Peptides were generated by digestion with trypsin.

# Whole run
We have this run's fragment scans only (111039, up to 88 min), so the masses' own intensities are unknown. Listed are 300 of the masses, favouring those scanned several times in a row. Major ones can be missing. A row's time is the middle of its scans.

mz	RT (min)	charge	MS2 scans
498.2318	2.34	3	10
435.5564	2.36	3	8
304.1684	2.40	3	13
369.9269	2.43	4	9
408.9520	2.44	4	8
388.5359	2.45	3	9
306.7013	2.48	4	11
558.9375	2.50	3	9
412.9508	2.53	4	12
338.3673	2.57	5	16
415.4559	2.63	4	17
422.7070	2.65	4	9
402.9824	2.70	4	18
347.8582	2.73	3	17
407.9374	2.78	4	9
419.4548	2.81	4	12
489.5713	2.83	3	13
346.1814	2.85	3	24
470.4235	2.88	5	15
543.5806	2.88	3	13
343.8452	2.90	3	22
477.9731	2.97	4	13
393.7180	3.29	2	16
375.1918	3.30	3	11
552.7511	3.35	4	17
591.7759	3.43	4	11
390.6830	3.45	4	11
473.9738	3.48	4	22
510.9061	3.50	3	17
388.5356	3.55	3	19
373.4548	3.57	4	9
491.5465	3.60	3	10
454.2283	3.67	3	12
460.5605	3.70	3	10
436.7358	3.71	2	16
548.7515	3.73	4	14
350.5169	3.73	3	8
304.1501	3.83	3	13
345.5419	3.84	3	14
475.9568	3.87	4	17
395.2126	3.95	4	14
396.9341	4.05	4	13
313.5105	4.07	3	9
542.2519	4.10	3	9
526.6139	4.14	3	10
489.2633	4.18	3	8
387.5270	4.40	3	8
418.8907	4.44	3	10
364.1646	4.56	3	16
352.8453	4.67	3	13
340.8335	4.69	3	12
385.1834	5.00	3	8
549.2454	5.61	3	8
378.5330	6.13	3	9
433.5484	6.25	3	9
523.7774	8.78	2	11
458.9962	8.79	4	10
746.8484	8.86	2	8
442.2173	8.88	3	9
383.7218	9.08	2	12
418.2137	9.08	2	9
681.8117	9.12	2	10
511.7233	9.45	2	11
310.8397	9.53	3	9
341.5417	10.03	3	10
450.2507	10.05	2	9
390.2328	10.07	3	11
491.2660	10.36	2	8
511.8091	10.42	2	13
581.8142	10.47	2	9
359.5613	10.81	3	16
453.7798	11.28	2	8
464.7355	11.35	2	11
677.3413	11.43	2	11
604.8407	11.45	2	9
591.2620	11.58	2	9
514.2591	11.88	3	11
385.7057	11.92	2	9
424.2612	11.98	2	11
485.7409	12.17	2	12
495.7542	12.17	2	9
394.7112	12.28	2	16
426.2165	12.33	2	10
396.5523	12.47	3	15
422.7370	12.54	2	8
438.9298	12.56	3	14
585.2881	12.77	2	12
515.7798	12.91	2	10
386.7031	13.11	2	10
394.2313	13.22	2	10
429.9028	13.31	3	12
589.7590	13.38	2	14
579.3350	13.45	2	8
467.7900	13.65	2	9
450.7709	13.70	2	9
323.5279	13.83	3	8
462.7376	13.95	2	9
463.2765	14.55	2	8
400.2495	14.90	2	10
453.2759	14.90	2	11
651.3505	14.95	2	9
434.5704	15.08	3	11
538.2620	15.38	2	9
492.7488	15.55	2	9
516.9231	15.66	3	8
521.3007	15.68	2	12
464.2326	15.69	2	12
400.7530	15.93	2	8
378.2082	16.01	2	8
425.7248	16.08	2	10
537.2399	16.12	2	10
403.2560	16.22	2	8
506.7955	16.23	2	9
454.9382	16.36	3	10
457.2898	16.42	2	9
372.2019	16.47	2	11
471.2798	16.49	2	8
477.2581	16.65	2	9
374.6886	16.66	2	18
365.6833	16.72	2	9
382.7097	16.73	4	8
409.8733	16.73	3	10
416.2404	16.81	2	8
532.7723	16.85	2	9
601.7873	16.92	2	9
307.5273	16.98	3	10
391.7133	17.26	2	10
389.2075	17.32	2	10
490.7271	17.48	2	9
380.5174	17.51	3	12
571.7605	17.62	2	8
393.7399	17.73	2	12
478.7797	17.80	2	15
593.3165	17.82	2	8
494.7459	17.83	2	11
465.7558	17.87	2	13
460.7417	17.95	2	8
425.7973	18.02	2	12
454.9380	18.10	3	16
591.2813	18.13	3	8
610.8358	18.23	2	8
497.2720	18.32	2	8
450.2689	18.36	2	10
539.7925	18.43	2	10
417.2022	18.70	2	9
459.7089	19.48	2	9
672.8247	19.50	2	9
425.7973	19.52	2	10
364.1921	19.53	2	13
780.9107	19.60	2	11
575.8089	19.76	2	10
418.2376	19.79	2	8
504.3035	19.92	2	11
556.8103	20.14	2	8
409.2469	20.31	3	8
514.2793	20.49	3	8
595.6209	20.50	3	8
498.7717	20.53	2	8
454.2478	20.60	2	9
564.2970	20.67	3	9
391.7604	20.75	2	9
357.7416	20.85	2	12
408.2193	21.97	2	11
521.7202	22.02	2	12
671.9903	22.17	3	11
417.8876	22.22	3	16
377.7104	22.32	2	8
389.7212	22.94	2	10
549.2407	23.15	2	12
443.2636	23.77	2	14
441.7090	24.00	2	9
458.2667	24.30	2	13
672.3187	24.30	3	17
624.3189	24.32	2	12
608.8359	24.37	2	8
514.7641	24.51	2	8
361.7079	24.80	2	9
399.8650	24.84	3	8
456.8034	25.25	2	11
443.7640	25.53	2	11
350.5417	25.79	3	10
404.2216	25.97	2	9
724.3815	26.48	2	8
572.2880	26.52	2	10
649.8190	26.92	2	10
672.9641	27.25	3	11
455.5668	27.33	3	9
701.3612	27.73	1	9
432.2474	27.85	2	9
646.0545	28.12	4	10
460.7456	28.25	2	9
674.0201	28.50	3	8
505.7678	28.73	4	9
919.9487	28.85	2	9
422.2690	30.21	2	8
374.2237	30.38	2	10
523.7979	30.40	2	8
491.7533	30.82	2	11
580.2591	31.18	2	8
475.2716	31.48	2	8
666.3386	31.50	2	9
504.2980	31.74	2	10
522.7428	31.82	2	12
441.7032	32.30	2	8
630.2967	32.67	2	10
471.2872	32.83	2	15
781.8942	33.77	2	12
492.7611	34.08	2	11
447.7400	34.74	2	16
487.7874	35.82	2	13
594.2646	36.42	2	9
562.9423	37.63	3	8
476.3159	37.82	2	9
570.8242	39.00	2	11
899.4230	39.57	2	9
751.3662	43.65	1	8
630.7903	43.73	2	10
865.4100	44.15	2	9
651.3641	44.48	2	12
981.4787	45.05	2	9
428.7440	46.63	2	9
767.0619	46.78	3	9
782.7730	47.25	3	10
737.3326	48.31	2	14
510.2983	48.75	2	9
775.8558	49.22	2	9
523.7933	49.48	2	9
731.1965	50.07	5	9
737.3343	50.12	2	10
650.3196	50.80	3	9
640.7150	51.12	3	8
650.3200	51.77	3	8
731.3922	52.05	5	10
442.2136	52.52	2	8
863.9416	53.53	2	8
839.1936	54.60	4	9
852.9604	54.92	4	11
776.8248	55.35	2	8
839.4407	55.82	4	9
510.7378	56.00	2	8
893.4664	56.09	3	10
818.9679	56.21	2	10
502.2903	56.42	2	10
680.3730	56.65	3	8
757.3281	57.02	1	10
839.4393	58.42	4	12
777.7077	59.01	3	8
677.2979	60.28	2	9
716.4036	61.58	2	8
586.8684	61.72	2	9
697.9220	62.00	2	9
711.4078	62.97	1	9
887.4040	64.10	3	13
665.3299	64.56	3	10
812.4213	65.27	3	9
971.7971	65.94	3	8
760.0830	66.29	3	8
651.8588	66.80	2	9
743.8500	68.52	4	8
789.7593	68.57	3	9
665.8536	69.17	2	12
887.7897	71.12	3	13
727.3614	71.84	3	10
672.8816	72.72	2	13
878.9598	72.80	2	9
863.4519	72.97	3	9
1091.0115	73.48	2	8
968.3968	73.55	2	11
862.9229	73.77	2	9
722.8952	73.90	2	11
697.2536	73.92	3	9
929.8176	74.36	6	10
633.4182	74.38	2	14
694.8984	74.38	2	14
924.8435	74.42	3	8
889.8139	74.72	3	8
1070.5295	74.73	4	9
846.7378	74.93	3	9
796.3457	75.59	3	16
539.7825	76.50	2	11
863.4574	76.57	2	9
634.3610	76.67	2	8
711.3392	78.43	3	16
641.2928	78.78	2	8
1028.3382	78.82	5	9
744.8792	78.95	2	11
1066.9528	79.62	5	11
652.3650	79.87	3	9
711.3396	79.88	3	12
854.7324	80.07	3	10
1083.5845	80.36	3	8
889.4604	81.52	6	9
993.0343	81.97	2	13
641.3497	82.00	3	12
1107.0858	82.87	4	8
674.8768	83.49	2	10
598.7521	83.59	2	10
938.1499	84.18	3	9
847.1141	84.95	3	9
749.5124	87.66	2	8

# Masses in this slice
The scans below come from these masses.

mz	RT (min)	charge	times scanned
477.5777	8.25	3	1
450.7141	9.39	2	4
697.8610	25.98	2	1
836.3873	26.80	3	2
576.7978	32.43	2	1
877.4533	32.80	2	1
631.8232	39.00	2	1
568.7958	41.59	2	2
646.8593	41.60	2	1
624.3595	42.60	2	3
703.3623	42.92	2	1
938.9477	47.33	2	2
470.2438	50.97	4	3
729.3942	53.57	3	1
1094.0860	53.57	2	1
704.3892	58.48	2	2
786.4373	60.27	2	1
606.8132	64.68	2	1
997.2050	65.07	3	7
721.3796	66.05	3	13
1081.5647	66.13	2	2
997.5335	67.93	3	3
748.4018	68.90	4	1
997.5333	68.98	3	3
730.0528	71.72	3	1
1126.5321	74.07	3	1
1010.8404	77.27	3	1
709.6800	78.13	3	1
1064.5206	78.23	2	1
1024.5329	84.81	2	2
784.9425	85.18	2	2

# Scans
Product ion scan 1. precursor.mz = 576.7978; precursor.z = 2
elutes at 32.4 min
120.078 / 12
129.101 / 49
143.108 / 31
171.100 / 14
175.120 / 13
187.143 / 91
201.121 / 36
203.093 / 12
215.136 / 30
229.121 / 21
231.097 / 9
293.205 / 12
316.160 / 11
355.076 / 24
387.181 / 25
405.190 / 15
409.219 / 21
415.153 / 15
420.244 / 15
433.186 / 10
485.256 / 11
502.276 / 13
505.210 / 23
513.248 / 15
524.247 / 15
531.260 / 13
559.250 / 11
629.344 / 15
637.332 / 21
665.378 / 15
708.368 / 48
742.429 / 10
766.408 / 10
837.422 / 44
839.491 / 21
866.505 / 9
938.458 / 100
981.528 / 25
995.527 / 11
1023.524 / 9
Matches:
* TLTEALDAYR (confidence 0.99)
What each peak is: 175.120 y1, 187.143 a2, 201.121 int(LD-CO), 215.136 b2, 229.121 int(LD), 231.097 int(TE), 409.219 y3, 524.247 y4, 629.344 b6, 637.332 y5, 708.368 y6, 837.422 y7, 938.458 y8

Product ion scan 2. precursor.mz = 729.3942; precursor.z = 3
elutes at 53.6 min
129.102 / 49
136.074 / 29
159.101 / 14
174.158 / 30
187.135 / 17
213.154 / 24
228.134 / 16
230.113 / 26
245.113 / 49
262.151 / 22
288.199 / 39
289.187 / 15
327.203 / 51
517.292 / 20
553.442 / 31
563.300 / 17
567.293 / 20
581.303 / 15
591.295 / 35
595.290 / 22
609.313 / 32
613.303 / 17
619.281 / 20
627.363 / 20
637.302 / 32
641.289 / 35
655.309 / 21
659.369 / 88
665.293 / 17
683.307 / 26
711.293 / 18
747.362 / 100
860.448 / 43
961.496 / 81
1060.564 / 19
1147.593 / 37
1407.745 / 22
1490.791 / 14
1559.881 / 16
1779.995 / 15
Matches:
* VLNLPTNSSISVTLSQEDLR (confidence 0.90)
What each peak is: 327.203 b3, 747.362 y6, 860.448 y7, 961.496 y8, 1060.564 y9, 1147.593 y10

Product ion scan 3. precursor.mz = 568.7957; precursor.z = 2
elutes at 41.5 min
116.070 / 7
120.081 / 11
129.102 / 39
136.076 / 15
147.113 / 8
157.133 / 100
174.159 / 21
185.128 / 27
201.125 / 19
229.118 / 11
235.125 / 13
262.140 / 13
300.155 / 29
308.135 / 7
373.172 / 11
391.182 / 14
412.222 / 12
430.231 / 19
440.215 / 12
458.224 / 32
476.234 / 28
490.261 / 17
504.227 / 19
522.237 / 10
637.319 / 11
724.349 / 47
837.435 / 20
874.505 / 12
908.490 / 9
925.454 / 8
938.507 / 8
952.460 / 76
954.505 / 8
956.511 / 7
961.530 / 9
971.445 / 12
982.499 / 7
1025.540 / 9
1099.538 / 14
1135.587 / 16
Matches:
* AIDISFVEDK (confidence 0.99)
What each peak is: 120.081 immonium F, 129.102 y1-H2O, 147.113 y1, 157.133 a2, 185.128 b2, 201.125 int(IS), 229.118 int(ID), 262.140 y2, 300.155 b3, 373.172 y3-H2O, 391.182 y3, 637.319 y5, 724.349 y6, 837.435 y7, 952.460 y8

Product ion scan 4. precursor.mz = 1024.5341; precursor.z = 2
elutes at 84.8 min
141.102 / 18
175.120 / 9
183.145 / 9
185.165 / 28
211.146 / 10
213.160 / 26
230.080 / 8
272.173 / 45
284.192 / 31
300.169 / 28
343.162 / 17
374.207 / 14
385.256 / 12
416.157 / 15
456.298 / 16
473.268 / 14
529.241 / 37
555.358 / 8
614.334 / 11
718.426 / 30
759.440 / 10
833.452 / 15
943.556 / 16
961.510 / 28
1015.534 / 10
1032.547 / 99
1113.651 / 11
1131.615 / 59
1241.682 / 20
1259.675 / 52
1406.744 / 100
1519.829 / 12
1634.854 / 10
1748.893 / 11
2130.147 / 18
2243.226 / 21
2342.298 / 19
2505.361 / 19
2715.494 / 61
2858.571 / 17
Matches:
* LWNDIFQVAQDYVALPR (confidence 0.99)
What each peak is: 175.120 y1, 211.146 int(LP), 272.173 y2, 300.169 b2, 343.162 int(NDI), 385.256 y3, 416.157 int(WND), 456.298 y4, 529.241 b4, 555.358 y5, 718.426 y6, 833.452 y7, 961.510 y8, 1015.534 parent-H2O++, 1032.547 y9, 1131.615 y10, 1259.675 y11, 1406.744 y12, 1519.829 y13, 1634.854 y14, 1748.893 y15
Likely co-fragmented peptide: LVAAPLYVITTQSLDKDQGIALLESAIAR [z=3] - 213.160 b2, 759.440 y7, 943.556 y9, 2130.147 y20, 2243.226 y21, 2342.298 y22, 2505.361 y23, 2715.494 y25

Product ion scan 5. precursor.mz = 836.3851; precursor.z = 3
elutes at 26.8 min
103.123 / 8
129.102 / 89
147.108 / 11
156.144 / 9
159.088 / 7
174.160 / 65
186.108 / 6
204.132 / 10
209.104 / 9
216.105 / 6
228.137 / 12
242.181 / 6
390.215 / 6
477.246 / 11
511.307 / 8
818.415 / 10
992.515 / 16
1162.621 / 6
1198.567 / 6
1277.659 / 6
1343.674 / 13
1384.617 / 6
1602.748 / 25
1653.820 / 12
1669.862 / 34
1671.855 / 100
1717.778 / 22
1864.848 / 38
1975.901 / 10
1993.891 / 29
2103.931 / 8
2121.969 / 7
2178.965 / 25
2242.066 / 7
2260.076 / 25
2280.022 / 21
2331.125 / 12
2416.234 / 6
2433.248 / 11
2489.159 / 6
Matches:
* INTGQEFDGSDAGARPDEAVSWGK (confidence 0.90)
What each peak is: 129.102 y1-H2O, 204.132 y2, 228.137 b2, 390.215 y3, 477.246 y4, 1343.674 y13, 1602.748 y16, 1717.778 y17, 1864.848 y18, 1975.901 y19-H2O, 1993.891 y19, 2103.931 y20-H2O, 2121.969 y20, 2178.965 y21, 2280.022 y22

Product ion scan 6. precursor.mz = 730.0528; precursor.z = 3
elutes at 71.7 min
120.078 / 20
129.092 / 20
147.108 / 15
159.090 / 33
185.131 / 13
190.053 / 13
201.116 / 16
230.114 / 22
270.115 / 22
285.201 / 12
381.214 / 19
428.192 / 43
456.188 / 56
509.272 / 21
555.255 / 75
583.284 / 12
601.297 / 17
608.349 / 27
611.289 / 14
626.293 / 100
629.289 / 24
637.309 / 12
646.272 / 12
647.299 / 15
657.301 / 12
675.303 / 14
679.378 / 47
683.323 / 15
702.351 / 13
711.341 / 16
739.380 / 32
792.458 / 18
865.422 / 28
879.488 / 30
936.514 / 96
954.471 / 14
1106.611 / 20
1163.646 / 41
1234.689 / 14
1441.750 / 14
Matches:
* [Delta:H(2)C(2)]-AGDWVAISGAAGGLGSLAVQYAK (confidence 0.85)
What each peak is: 159.090 immonium W, 381.214 y3, 428.192 a4, 456.188 b4, 509.272 y4, 555.255 b5, 608.349 y5, 626.293 b6, 679.378 y6, 739.380 b7, 792.458 y7, 865.422 b9-H2O, 879.488 y8, 936.514 y9, 954.471 b10, 1106.611 y11, 1163.646 y12, 1234.689 y13

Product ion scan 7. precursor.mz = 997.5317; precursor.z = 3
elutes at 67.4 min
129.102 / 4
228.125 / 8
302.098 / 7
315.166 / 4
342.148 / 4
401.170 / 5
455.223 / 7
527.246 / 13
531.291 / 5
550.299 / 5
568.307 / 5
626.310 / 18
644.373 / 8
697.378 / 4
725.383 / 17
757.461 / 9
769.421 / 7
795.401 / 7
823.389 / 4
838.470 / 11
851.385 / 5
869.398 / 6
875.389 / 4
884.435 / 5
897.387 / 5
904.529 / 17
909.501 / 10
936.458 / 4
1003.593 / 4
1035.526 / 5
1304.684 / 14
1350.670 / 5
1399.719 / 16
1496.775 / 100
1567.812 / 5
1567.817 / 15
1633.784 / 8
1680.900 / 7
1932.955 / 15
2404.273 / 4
Matches:
* LNSASIPSNVEVVIAPPAAYLDHAVSLN[Deamidated]K (confidence 0.80)
What each peak is: 129.102 y1-H2O, 315.166 b3, 455.223 b5-H2O, 527.246 int(PSNVE), 568.307 b6-H2O, 769.421 y7, 1399.719 y13, 1496.775 y14, 1567.812 y15, 1680.900 y16

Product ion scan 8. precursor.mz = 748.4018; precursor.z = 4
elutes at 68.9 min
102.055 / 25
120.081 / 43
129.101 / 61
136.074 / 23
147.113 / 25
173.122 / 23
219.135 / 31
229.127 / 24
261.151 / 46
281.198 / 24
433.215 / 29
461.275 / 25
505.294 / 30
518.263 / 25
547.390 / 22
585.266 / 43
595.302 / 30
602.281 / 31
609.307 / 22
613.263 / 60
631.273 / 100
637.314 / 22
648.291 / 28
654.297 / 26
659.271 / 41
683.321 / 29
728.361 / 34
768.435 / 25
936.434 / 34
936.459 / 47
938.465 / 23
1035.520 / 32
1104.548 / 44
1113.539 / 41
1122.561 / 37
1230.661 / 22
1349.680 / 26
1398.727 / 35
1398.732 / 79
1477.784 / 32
Matches:
* LN[Deamidated]SASIPSNVEVVIAPPAAYLDHAVSLNK (confidence 0.60)
* LNSASIPSN[Deamidated]VEVVIAPPAAYLDHAVSLNK (confidence 0.20)
These differ only in where the modification sits.
What each peak is for the first candidate: 102.055 immonium E, 129.101 y1-H2O, 136.074 immonium Y, 147.113 y1, 261.151 y2, 461.275 y4, 768.435 y7, 1113.539 b11, 1230.661 y11, 1398.732 y13, 1477.784 b15-H2O

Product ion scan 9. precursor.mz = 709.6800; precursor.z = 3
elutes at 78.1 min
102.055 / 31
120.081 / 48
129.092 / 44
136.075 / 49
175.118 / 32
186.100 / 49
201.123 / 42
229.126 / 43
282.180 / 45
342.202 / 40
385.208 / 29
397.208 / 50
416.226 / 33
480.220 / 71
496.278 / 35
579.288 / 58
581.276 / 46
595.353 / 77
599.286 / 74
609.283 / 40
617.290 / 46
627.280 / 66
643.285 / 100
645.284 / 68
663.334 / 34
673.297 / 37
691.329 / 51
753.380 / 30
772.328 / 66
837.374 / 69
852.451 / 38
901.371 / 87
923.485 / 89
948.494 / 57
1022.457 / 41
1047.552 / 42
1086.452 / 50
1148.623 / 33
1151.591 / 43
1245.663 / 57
Matches:
* VSILDILDTAGQEEYSAM[Oxidation]R (confidence 0.90)
What each peak is: 102.055 immonium E, 136.075 immonium Y, 175.118 y1, 282.180 b3-H2O, 342.202 int(ILD), 416.226 y4-CH4SO, 480.220 y4, 579.288 y5-CH4SO, 643.285 y5, 772.328 y6, 837.374 y7-CH4SO, 901.371 y7, 1022.457 y9-CH4SO, 1086.452 y9

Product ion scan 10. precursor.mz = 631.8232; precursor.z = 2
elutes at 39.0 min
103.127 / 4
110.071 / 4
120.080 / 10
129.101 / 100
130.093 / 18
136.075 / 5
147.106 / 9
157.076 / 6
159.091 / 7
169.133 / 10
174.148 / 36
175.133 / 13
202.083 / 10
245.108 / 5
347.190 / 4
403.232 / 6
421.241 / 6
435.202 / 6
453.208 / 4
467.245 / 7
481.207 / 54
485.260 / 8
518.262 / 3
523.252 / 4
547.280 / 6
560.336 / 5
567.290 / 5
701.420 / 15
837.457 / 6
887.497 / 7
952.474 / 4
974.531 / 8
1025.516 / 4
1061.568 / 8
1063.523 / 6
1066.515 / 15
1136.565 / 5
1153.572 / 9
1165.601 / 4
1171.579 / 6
Matches:
* NSSSWAAVLAEK (confidence 0.90)
What each peak is: 129.101 y1-H2O, 159.091 immonium W, 202.083 b2, 347.190 y3, 701.420 y7, 887.497 y8, 974.531 y9, 1061.568 y10

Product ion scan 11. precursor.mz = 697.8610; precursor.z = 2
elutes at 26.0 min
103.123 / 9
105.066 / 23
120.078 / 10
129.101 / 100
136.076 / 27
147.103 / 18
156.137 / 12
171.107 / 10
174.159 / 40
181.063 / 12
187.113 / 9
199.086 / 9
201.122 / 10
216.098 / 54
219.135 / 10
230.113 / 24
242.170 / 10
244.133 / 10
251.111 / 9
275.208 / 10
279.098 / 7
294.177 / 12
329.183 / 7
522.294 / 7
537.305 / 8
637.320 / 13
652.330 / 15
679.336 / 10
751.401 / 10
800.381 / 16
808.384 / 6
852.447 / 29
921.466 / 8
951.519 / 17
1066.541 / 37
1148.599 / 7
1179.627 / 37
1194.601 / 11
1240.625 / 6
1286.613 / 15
Matches:
* SQLDVTVDFDKK (confidence 0.99)
What each peak is: 129.101 y1-H2O, 216.098 b2, 275.208 y2, 329.183 b3, 537.305 y4, 652.330 y5, 751.401 y6, 852.447 y7, 951.519 y8, 1066.541 y9, 1179.627 y10

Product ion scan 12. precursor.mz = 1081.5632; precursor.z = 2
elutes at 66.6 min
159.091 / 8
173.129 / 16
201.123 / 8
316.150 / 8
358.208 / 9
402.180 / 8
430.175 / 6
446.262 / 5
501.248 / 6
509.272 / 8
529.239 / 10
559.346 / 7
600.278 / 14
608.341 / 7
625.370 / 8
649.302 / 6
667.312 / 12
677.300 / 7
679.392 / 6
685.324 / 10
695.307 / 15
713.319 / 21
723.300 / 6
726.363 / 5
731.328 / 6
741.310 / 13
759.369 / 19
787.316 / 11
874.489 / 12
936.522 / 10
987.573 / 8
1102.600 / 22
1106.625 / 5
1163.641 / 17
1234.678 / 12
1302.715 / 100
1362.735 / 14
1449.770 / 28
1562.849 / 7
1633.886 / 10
Relative to scan 6, the neutral mass is about 26.02 Da lighter. Recurring here: scan 6's y4, y5, y9, y11, y12 and y13. Shifted by that mass: that scan's b5 to 529.239, b6 to 600.278.
Matches:
* AGDWVAISGAAGGLGSLAVQYAK (confidence 0.99)
What each peak is: 159.091 immonium W, 201.123 y2-NH3, 402.180 a4, 430.175 b4, 501.248 a5, 509.272 y4, 529.239 b5, 600.278 b6, 608.341 y5, 936.522 y9, 1106.625 y11, 1163.641 y12, 1234.678 y13, 1362.735 y15, 1449.770 y16, 1562.849 y17, 1633.886 y18

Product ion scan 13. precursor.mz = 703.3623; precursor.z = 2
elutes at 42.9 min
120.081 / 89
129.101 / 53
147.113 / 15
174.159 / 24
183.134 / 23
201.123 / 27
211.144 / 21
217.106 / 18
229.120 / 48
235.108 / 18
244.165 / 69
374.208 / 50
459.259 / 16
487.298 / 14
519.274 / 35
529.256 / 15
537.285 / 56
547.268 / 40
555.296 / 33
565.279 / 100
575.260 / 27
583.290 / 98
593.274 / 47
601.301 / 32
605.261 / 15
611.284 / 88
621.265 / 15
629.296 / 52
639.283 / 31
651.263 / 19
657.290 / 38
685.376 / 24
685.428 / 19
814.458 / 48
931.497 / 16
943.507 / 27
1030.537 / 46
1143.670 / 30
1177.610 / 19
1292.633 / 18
Matches:
* IDFSEEITQVPK (confidence 0.99)
What each peak is: 120.081 immonium F, 129.101 y1-H2O, 147.113 y1, 201.123 a2, 229.120 b2, 244.165 y2, 685.428 y6, 814.458 y7, 943.507 y8, 1030.537 y9, 1177.610 y10, 1292.633 y11

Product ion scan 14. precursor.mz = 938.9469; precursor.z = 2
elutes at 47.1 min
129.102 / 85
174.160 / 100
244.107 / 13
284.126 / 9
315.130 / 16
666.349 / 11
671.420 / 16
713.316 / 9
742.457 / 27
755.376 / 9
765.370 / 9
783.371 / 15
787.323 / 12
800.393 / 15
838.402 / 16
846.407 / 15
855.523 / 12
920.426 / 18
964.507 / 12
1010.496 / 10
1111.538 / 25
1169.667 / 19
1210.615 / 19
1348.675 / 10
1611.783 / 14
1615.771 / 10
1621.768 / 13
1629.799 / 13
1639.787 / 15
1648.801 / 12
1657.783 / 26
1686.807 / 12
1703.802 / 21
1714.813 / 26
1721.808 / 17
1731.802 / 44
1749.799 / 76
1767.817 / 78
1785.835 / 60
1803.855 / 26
Matches:
* GEAFM[Oxidation]IVTATGDSTFVGR picked at isotope +2 (confidence 0.65)
What each peak is: 666.349 y6, 800.393 y15-H2O++, 838.402 y8, 1010.496 y10, 1111.538 y11, 1210.615 y12

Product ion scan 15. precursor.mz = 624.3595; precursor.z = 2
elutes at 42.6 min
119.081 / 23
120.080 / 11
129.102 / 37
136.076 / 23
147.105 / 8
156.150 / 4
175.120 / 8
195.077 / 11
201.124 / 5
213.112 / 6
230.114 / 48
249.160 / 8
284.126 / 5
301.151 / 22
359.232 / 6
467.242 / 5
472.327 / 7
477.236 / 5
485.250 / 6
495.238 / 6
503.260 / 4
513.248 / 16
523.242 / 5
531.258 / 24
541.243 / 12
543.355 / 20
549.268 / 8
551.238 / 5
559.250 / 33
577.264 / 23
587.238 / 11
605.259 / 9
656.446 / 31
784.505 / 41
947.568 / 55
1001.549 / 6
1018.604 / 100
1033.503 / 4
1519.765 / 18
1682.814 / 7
Matches:
* TQAYQLALAIR (confidence 0.99)
What each peak is: 136.076 immonium Y, 175.120 y1, 230.114 b2, 284.126 b3-NH3, 301.151 b3, 472.327 y4, 656.446 y6, 784.505 y7, 947.568 y8, 1018.604 y9

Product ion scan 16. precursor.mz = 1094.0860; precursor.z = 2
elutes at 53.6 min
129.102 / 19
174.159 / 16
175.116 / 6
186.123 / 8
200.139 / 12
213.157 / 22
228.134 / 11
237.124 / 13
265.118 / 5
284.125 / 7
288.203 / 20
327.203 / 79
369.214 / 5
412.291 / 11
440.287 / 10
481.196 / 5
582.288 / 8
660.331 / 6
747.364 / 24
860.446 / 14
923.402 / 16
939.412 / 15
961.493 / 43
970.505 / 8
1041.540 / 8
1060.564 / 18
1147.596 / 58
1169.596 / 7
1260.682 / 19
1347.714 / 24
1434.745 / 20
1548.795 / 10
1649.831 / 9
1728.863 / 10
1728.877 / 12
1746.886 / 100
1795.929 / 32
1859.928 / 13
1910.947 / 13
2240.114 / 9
Matches:
* VLNLPTNSSISVTLSQEDLR picked at isotope +1 (confidence 0.99)
What each peak is: 175.116 y1, 200.139 int(LN-CO), 213.157 b2, 228.134 int(LN), 288.203 y2, 327.203 b3, 412.291 a4, 440.287 b4, 660.331 y5, 747.364 y6, 860.446 y7, 961.493 y8, 1060.564 y9, 1147.596 y10, 1260.682 y11, 1347.714 y12, 1434.745 y13, 1548.795 y14, 1649.831 y15, 1728.877 y16-H2O, 1746.886 y16

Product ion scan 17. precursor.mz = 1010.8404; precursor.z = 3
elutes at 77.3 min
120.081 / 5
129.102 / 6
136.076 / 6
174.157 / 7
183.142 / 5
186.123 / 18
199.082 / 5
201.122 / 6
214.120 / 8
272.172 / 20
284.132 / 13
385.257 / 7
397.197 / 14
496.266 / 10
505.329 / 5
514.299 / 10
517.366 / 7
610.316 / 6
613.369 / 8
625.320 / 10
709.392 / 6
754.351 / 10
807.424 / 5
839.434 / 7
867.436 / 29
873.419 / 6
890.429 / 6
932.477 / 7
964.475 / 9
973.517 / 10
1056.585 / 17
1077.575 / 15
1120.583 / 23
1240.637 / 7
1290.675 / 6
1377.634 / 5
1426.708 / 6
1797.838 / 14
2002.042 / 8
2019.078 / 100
Matches:
* PVSAFHDIPLYADEANGIFNM[Oxidation]VVEIPR (confidence 0.99)
What each peak is: 120.081 immonium F, 136.076 immonium Y, 272.172 y2, 385.257 y3, 514.299 y4, 613.369 y5, 754.351 b7, 867.436 b8, 890.429 b17-H2O++, 973.517 y8, 1056.585 y9-CH4SO, 1077.575 b10, 1120.583 y9, 1240.637 b11, 1290.675 y11, 1426.708 b13, 1797.838 b17

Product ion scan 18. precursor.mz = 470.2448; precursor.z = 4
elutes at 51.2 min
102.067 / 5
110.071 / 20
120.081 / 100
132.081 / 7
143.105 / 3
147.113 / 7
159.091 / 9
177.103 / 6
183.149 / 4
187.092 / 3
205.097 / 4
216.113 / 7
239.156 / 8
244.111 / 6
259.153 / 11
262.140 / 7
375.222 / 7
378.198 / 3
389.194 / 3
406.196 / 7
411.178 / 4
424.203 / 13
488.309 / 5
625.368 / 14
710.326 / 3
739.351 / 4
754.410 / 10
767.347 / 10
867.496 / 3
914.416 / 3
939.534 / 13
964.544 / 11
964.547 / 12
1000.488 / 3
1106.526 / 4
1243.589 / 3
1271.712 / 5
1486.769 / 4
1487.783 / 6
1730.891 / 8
Matches:
* FGWDTHGLPIEHIIDK (confidence 0.99)
What each peak is: 110.071 immonium H, 120.081 immonium F, 147.113 y1, 159.091 immonium W, 177.103 a2, 205.097 b2, 216.113 int(GW-CO), 244.111 int(GW), 262.140 y2, 375.222 y3, 488.309 y4, 625.368 y5, 754.410 y6, 867.496 y7, 914.416 b8, 964.547 y8, 1271.712 y11, 1487.783 y13, 1730.891 y15

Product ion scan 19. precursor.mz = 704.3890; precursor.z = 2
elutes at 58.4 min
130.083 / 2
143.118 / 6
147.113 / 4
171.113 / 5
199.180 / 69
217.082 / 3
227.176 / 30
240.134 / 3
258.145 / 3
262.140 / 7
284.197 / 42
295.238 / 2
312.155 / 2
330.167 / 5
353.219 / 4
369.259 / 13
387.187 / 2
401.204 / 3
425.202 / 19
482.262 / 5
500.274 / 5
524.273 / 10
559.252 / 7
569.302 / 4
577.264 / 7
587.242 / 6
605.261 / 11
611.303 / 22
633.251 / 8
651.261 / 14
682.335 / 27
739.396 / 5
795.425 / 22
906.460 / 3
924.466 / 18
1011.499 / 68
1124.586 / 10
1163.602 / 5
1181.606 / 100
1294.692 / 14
Matches:
* ILGLSELASVYDK (confidence 0.99)
What each peak is: 143.118 int(LG-CO), 147.113 y1, 171.113 int(LG), 199.180 a2, 217.082 int(SE), 227.176 b2, 240.134 int(GLS-H2O), 258.145 int(GLS), 262.140 y2, 284.197 b3, 312.155 int(LSE-H2O), 330.167 int(LSE), 387.187 int(GLSE), 401.204 int(SELA), 425.202 y3, 524.273 y4, 611.303 y5, 682.335 y6, 795.425 y7, 906.460 y8-H2O, 924.466 y8, 1011.499 y9, 1124.586 y10, 1163.602 y11-H2O, 1181.606 y11, 1294.692 y12

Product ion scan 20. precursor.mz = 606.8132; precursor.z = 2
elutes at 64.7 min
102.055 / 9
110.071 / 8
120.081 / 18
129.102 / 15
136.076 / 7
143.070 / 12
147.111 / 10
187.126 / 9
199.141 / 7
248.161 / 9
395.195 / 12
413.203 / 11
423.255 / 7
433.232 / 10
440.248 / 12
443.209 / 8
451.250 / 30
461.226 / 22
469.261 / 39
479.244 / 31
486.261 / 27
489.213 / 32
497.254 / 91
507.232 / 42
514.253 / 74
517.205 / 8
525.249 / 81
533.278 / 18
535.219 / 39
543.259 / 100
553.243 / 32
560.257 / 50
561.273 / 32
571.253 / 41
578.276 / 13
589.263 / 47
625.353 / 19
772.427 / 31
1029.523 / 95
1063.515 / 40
Matches:
* [Gln->pyro-Glu]-QDTIFYTLTK (confidence 0.90)
What each peak is: 120.081 immonium F, 129.102 y1-H2O, 136.076 immonium Y, 147.111 y1, 248.161 y2, 625.353 y5, 772.427 y6

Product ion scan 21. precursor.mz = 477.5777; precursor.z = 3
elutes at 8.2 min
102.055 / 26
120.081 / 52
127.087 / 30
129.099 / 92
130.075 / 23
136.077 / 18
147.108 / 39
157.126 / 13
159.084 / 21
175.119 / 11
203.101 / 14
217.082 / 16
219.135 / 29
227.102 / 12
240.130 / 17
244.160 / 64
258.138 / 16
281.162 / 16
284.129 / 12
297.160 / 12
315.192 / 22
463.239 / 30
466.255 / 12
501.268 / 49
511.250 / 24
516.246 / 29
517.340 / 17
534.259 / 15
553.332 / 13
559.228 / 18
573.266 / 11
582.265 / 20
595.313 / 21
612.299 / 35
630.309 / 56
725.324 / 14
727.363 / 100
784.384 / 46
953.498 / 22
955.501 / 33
Matches:
* EKEFIGPEGEAPK (confidence 0.90)
What each peak is: 102.055 a1, 120.081 immonium F, 501.268 y5, 516.246 b4-H2O, 534.259 b4, 612.299 y6-H2O, 630.309 y6, 727.363 y7, 784.384 y8

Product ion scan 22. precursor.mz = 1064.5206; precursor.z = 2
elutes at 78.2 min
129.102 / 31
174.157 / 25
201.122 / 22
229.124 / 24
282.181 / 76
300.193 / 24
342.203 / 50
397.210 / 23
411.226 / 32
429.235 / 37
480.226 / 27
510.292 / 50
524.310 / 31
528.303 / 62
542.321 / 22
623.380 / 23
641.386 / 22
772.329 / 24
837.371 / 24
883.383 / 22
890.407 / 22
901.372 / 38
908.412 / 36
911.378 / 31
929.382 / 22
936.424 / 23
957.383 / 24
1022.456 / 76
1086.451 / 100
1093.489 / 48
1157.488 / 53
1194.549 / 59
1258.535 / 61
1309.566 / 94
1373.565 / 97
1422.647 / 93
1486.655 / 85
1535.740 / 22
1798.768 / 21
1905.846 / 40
Matches:
* VSILDILDTAGQEEYSAM[Oxidation]R picked at isotope +1 (confidence 0.99)
What each peak is: 201.122 int(SI), 282.181 b3-H2O, 300.193 b3, 342.203 int(ILD), 429.235 int(SILD), 480.226 y4, 510.292 b5-H2O, 528.303 b5, 623.380 b6-H2O, 641.386 b6, 772.329 y6, 837.371 y7-CH4SO, 901.372 y7, 1022.456 y9-CH4SO, 1086.451 y9, 1093.489 y10-CH4SO, 1157.488 y10, 1258.535 y11, 1309.566 y12-CH4SO, 1373.565 y12, 1422.647 y13-CH4SO, 1486.655 y13, 1535.740 y14-CH4SO

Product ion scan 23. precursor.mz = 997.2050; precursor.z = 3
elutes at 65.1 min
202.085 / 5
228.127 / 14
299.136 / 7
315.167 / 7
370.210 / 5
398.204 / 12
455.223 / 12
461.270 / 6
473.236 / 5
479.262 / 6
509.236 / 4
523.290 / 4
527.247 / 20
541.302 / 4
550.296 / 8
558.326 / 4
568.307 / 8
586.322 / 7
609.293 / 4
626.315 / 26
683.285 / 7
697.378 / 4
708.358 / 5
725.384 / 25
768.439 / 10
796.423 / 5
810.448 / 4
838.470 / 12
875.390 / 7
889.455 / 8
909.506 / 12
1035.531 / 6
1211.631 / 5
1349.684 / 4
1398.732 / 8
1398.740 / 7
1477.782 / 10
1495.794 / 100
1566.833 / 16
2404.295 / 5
Matches:
* LNSASIPSNVEVVIAPPAAYLDHAVSLNK (confidence 0.90)
What each peak is: 299.136 int(PSN), 315.167 b3, 398.204 int(PSNV), 455.223 b5-H2O, 461.270 y4, 473.236 b5, 527.247 int(PSNVE), 558.326 a6, 568.307 b6-H2O, 586.322 b6, 626.315 int(PSNVEV), 768.439 y7, 1211.631 b12, 1398.740 y13, 1477.782 b15-NH3, 1495.794 y14, 1566.833 y15, 2404.295 y23

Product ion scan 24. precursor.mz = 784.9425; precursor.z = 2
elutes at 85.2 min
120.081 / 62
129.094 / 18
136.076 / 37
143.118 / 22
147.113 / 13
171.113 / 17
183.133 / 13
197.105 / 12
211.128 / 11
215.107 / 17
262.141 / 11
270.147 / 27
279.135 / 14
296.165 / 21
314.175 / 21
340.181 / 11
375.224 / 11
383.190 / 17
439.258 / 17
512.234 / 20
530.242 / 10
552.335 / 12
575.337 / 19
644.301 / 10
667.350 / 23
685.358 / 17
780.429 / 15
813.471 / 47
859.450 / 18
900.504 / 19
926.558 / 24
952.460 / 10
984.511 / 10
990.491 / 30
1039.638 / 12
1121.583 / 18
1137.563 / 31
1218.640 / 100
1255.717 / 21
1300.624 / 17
Matches:
* [Acetyl]-ATVSEILPLEVIDK (confidence 0.99)
What each peak is: 147.113 y1, 262.141 y2, 296.165 b3-H2O, 314.175 b3, 375.224 y3, 383.190 b4-H2O, 439.258 int(PLEV), 512.234 b5-H2O, 530.242 b5, 813.471 y7, 926.558 y8, 1039.638 y9, 1255.717 y11

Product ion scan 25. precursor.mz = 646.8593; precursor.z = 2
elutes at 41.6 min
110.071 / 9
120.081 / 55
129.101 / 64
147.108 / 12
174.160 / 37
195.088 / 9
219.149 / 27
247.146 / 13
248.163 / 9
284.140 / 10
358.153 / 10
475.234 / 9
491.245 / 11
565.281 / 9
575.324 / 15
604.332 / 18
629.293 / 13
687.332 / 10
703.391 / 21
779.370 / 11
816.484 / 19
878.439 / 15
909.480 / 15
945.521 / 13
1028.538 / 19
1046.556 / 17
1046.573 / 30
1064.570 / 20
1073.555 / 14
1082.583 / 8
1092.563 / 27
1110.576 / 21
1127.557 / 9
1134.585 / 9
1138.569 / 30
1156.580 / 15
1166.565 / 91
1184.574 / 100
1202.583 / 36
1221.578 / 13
Matches:
* VFTELVLNETK (confidence 0.99)
What each peak is: 120.081 immonium F, 129.101 y1-H2O, 219.149 a2, 247.146 b2, 248.163 y2, 491.245 y4, 604.332 y5, 703.391 y6, 816.484 y7, 945.521 y8, 1028.538 b9-NH3, 1046.573 y9

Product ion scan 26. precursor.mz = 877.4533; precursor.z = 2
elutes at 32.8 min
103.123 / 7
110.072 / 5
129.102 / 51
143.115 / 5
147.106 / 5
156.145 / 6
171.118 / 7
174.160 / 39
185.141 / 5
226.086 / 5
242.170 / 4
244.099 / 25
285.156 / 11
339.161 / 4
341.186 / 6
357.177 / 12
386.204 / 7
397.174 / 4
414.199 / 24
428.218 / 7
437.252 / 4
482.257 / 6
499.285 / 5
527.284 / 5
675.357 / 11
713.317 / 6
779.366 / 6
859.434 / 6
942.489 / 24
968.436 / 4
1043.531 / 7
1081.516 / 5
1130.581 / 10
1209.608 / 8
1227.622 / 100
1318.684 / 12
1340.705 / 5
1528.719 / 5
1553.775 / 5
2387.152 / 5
Matches:
* AVNELPSTPNNDELLK (confidence 0.90)
What each peak is: 129.102 y1-H2O, 143.115 a2, 285.156 b3, 357.177 int(NEL), 386.204 a4, 397.174 b4-NH3, 414.199 b4, 499.285 a5, 527.284 b5, 942.489 y8, 1043.531 y9, 1209.608 y11-H2O, 1227.622 y11, 1340.705 y12

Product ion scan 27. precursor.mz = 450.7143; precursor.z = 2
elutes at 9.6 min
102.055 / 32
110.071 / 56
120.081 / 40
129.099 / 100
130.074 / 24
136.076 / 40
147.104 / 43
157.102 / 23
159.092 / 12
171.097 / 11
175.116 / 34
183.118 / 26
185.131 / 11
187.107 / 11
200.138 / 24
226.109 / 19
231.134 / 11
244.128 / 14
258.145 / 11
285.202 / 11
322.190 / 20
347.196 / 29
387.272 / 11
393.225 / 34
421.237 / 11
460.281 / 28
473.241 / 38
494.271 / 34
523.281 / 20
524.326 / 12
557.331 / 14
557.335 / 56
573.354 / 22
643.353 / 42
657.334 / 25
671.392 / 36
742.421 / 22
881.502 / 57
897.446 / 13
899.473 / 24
Matches: unidentified

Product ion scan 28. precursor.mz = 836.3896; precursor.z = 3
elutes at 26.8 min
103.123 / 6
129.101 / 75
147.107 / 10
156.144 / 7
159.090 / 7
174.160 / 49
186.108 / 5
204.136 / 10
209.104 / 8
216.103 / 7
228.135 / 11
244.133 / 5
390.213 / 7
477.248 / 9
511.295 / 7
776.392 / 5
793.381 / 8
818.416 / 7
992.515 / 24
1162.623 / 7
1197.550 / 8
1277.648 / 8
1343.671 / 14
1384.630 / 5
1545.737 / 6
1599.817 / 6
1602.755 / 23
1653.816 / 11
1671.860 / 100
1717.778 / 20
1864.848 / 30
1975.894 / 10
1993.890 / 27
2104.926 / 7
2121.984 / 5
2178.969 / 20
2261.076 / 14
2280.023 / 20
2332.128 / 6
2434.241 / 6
The same precursor as scan 5 and at about the same time. The peaks in common include that scan's y4, y13, y16, y17, y18, y19, y21 and y22.
Matches:
* INTGQEFDGSDAGARPDEAVSWGK (confidence 0.99)
What each peak is: 129.101 y1-H2O, 159.090 immonium W, 204.136 y2, 228.135 b2, 390.213 y3, 477.248 y4, 776.392 y7, 1343.671 y13, 1545.737 y15, 1602.755 y16, 1717.778 y17, 1864.848 y18, 1975.894 y19-H2O, 1993.890 y19, 2104.926 y20-NH3, 2178.969 y21, 2280.023 y22

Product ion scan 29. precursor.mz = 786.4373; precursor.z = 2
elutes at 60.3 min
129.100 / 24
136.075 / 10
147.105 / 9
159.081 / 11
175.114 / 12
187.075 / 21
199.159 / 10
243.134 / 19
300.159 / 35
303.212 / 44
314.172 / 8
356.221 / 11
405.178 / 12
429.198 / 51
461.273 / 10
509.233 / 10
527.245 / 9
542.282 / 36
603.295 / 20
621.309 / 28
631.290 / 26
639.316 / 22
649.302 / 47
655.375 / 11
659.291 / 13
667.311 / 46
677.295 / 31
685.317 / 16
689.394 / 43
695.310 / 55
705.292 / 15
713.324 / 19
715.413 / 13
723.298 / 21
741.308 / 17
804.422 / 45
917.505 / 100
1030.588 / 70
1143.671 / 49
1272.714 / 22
Matches:
* DALELILDTGIDKR (confidence 0.99)
What each peak is: 243.134 int(LE), 300.159 b3, 303.212 y2, 314.172 int(ALE), 356.221 int(LEL), 429.198 b4, 542.282 b5, 689.394 y6, 804.422 y7, 917.505 y8, 1030.588 y9, 1143.671 y10, 1272.714 y11

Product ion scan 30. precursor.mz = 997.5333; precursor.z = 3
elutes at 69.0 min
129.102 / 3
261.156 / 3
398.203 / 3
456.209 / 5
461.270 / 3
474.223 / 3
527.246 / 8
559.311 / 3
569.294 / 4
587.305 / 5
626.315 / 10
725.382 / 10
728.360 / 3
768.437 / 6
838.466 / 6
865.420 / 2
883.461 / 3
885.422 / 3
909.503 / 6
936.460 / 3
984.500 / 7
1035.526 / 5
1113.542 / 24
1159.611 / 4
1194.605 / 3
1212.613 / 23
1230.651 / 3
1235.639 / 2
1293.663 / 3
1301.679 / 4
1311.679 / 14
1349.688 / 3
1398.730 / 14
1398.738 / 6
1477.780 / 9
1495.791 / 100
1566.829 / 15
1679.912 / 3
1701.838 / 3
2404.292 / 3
Relative to scan 23, this peptide measures about 0.98 Da heavier. Shared peaks include scan 23's y4, y7, y13, y15 and y23. Moved by the same mass: scan 23's b5 to 474.223, b6 to 587.305, b12 to 1212.613.
Matches:
* LN[Deamidated]SASIPSNVEVVIAPPAAYLDHAVSLNK (confidence 0.90)
What each peak is: 129.102 y1-H2O, 261.156 y2, 398.203 int(PSNV), 456.209 b5-H2O, 461.270 y4, 474.223 b5, 527.246 int(PSNVE), 559.311 a6, 569.294 b6-H2O, 587.305 b6, 626.315 int(PSNVEV), 768.437 y7, 883.461 y8, 885.422 b9, 984.500 b10, 1113.542 b11, 1159.611 y10, 1194.605 b12-H2O, 1212.613 b12, 1230.651 y11, 1293.663 b13-H2O, 1301.679 y12, 1311.679 b13, 1398.738 y13, 1477.780 b15-H2O, 1495.791 b15, 1566.829 y15, 1679.912 y16, 2404.292 y23

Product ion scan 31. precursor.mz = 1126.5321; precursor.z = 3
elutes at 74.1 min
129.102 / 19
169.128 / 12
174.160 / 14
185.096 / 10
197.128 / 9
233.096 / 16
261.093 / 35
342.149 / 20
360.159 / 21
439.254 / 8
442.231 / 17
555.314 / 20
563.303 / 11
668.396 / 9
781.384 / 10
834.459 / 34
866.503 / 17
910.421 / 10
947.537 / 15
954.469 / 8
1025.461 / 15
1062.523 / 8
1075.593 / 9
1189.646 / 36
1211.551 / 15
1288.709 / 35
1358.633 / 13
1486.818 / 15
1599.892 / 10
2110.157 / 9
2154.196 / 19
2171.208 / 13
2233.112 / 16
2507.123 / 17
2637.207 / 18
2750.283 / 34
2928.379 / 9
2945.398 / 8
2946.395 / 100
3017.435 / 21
Matches:
* EMVAPVLESEDALYDKIDFSVDEFNAASGSK picked at isotope +1 (confidence 0.90)
What each peak is: 129.102 y1-H2O, 197.128 int(PV), 233.096 a2, 261.093 b2, 342.149 b3-H2O, 360.159 b3, 439.254 int(PVLE), 781.384 y8, 910.421 y9, 1025.461 y10, 1211.551 y12, 1358.633 y13, 2637.207 y24, 2750.283 y25, 2928.379 b26, 2946.395 y27, 3017.435 y28

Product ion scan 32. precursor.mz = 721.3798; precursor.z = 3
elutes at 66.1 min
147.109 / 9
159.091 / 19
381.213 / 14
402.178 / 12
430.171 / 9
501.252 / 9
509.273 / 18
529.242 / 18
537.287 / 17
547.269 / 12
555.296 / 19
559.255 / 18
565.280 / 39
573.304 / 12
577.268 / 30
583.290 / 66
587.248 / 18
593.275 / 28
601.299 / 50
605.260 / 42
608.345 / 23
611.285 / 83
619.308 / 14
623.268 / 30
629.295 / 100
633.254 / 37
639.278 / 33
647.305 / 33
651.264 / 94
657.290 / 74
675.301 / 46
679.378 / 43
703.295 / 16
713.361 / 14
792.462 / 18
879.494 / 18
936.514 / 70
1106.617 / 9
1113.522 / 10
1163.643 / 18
The same neutral mass as scan 12, at another charge and at about the same time. Recurring here: that scan's b4, b5, y4, y5, y9, y11 and y12.
Matches:
* AGDWVAISGAAGGLGSLAVQYAK (confidence 0.99)
What each peak is: 159.091 immonium W, 381.213 y3, 402.178 a4, 430.171 b4, 509.273 y4, 529.242 b5, 608.345 y5, 679.378 y6, 713.361 b7, 792.462 y7, 879.494 y8, 936.514 y9, 1106.617 y11, 1113.522 b13, 1163.643 y12

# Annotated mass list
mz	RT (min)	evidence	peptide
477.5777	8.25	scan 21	EKEFIGPEGEAPK
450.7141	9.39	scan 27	no label
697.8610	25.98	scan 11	SQLDVTVDFDKK
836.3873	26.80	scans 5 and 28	INTGQEFDGSDAGARPDEAVSWGK
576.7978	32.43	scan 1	TLTEALDAYR
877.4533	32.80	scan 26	AVNELPSTPNNDELLK
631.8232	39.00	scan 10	NSSSWAAVLAEK
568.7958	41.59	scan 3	AIDISFVEDK
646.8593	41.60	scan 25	VFTELVLNETK
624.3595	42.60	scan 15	TQAYQLALAIR
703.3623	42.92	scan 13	IDFSEEITQVPK
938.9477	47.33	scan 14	GEAFM[Oxidation]IVTATGDSTFVGR picked at isotope +2 (uncertain)
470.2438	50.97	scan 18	FGWDTHGLPIEHIIDK
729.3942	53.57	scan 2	VLNLPTNSSISVTLSQEDLR
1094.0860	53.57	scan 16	VLNLPTNSSISVTLSQEDLR picked at isotope +1
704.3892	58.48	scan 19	ILGLSELASVYDK
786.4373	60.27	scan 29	DALELILDTGIDKR
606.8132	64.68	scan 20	[Gln->pyro-Glu]-QDTIFYTLTK
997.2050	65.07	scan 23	LNSASIPSNVEVVIAPPAAYLDHAVSLNK
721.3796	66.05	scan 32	AGDWVAISGAAGGLGSLAVQYAK
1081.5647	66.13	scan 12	AGDWVAISGAAGGLGSLAVQYAK
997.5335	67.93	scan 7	LNSASIPSNVEVVIAPPAAYLDHAVSLN[Deamidated]K (uncertain)
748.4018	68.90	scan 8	LN[Deamidated]SASIPSNVEVVIAPPAAYLDHAVSLNK (site uncertain)
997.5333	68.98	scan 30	LN[Deamidated]SASIPSNVEVVIAPPAAYLDHAVSLNK
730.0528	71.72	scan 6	[Delta:H(2)C(2)]-AGDWVAISGAAGGLGSLAVQYAK
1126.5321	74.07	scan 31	EMVAPVLESEDALYDKIDFSVDEFNAASGSK picked at isotope +1
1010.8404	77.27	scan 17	PVSAFHDIPLYADEANGIFNM[Oxidation]VVEIPR
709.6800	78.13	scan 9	VSILDILDTAGQEEYSAM[Oxidation]R
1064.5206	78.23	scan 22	VSILDILDTAGQEEYSAM[Oxidation]R picked at isotope +1
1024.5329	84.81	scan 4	LWNDIFQVAQDYVALPR
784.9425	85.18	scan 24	[Acetyl]-ATVSEILPLEVIDK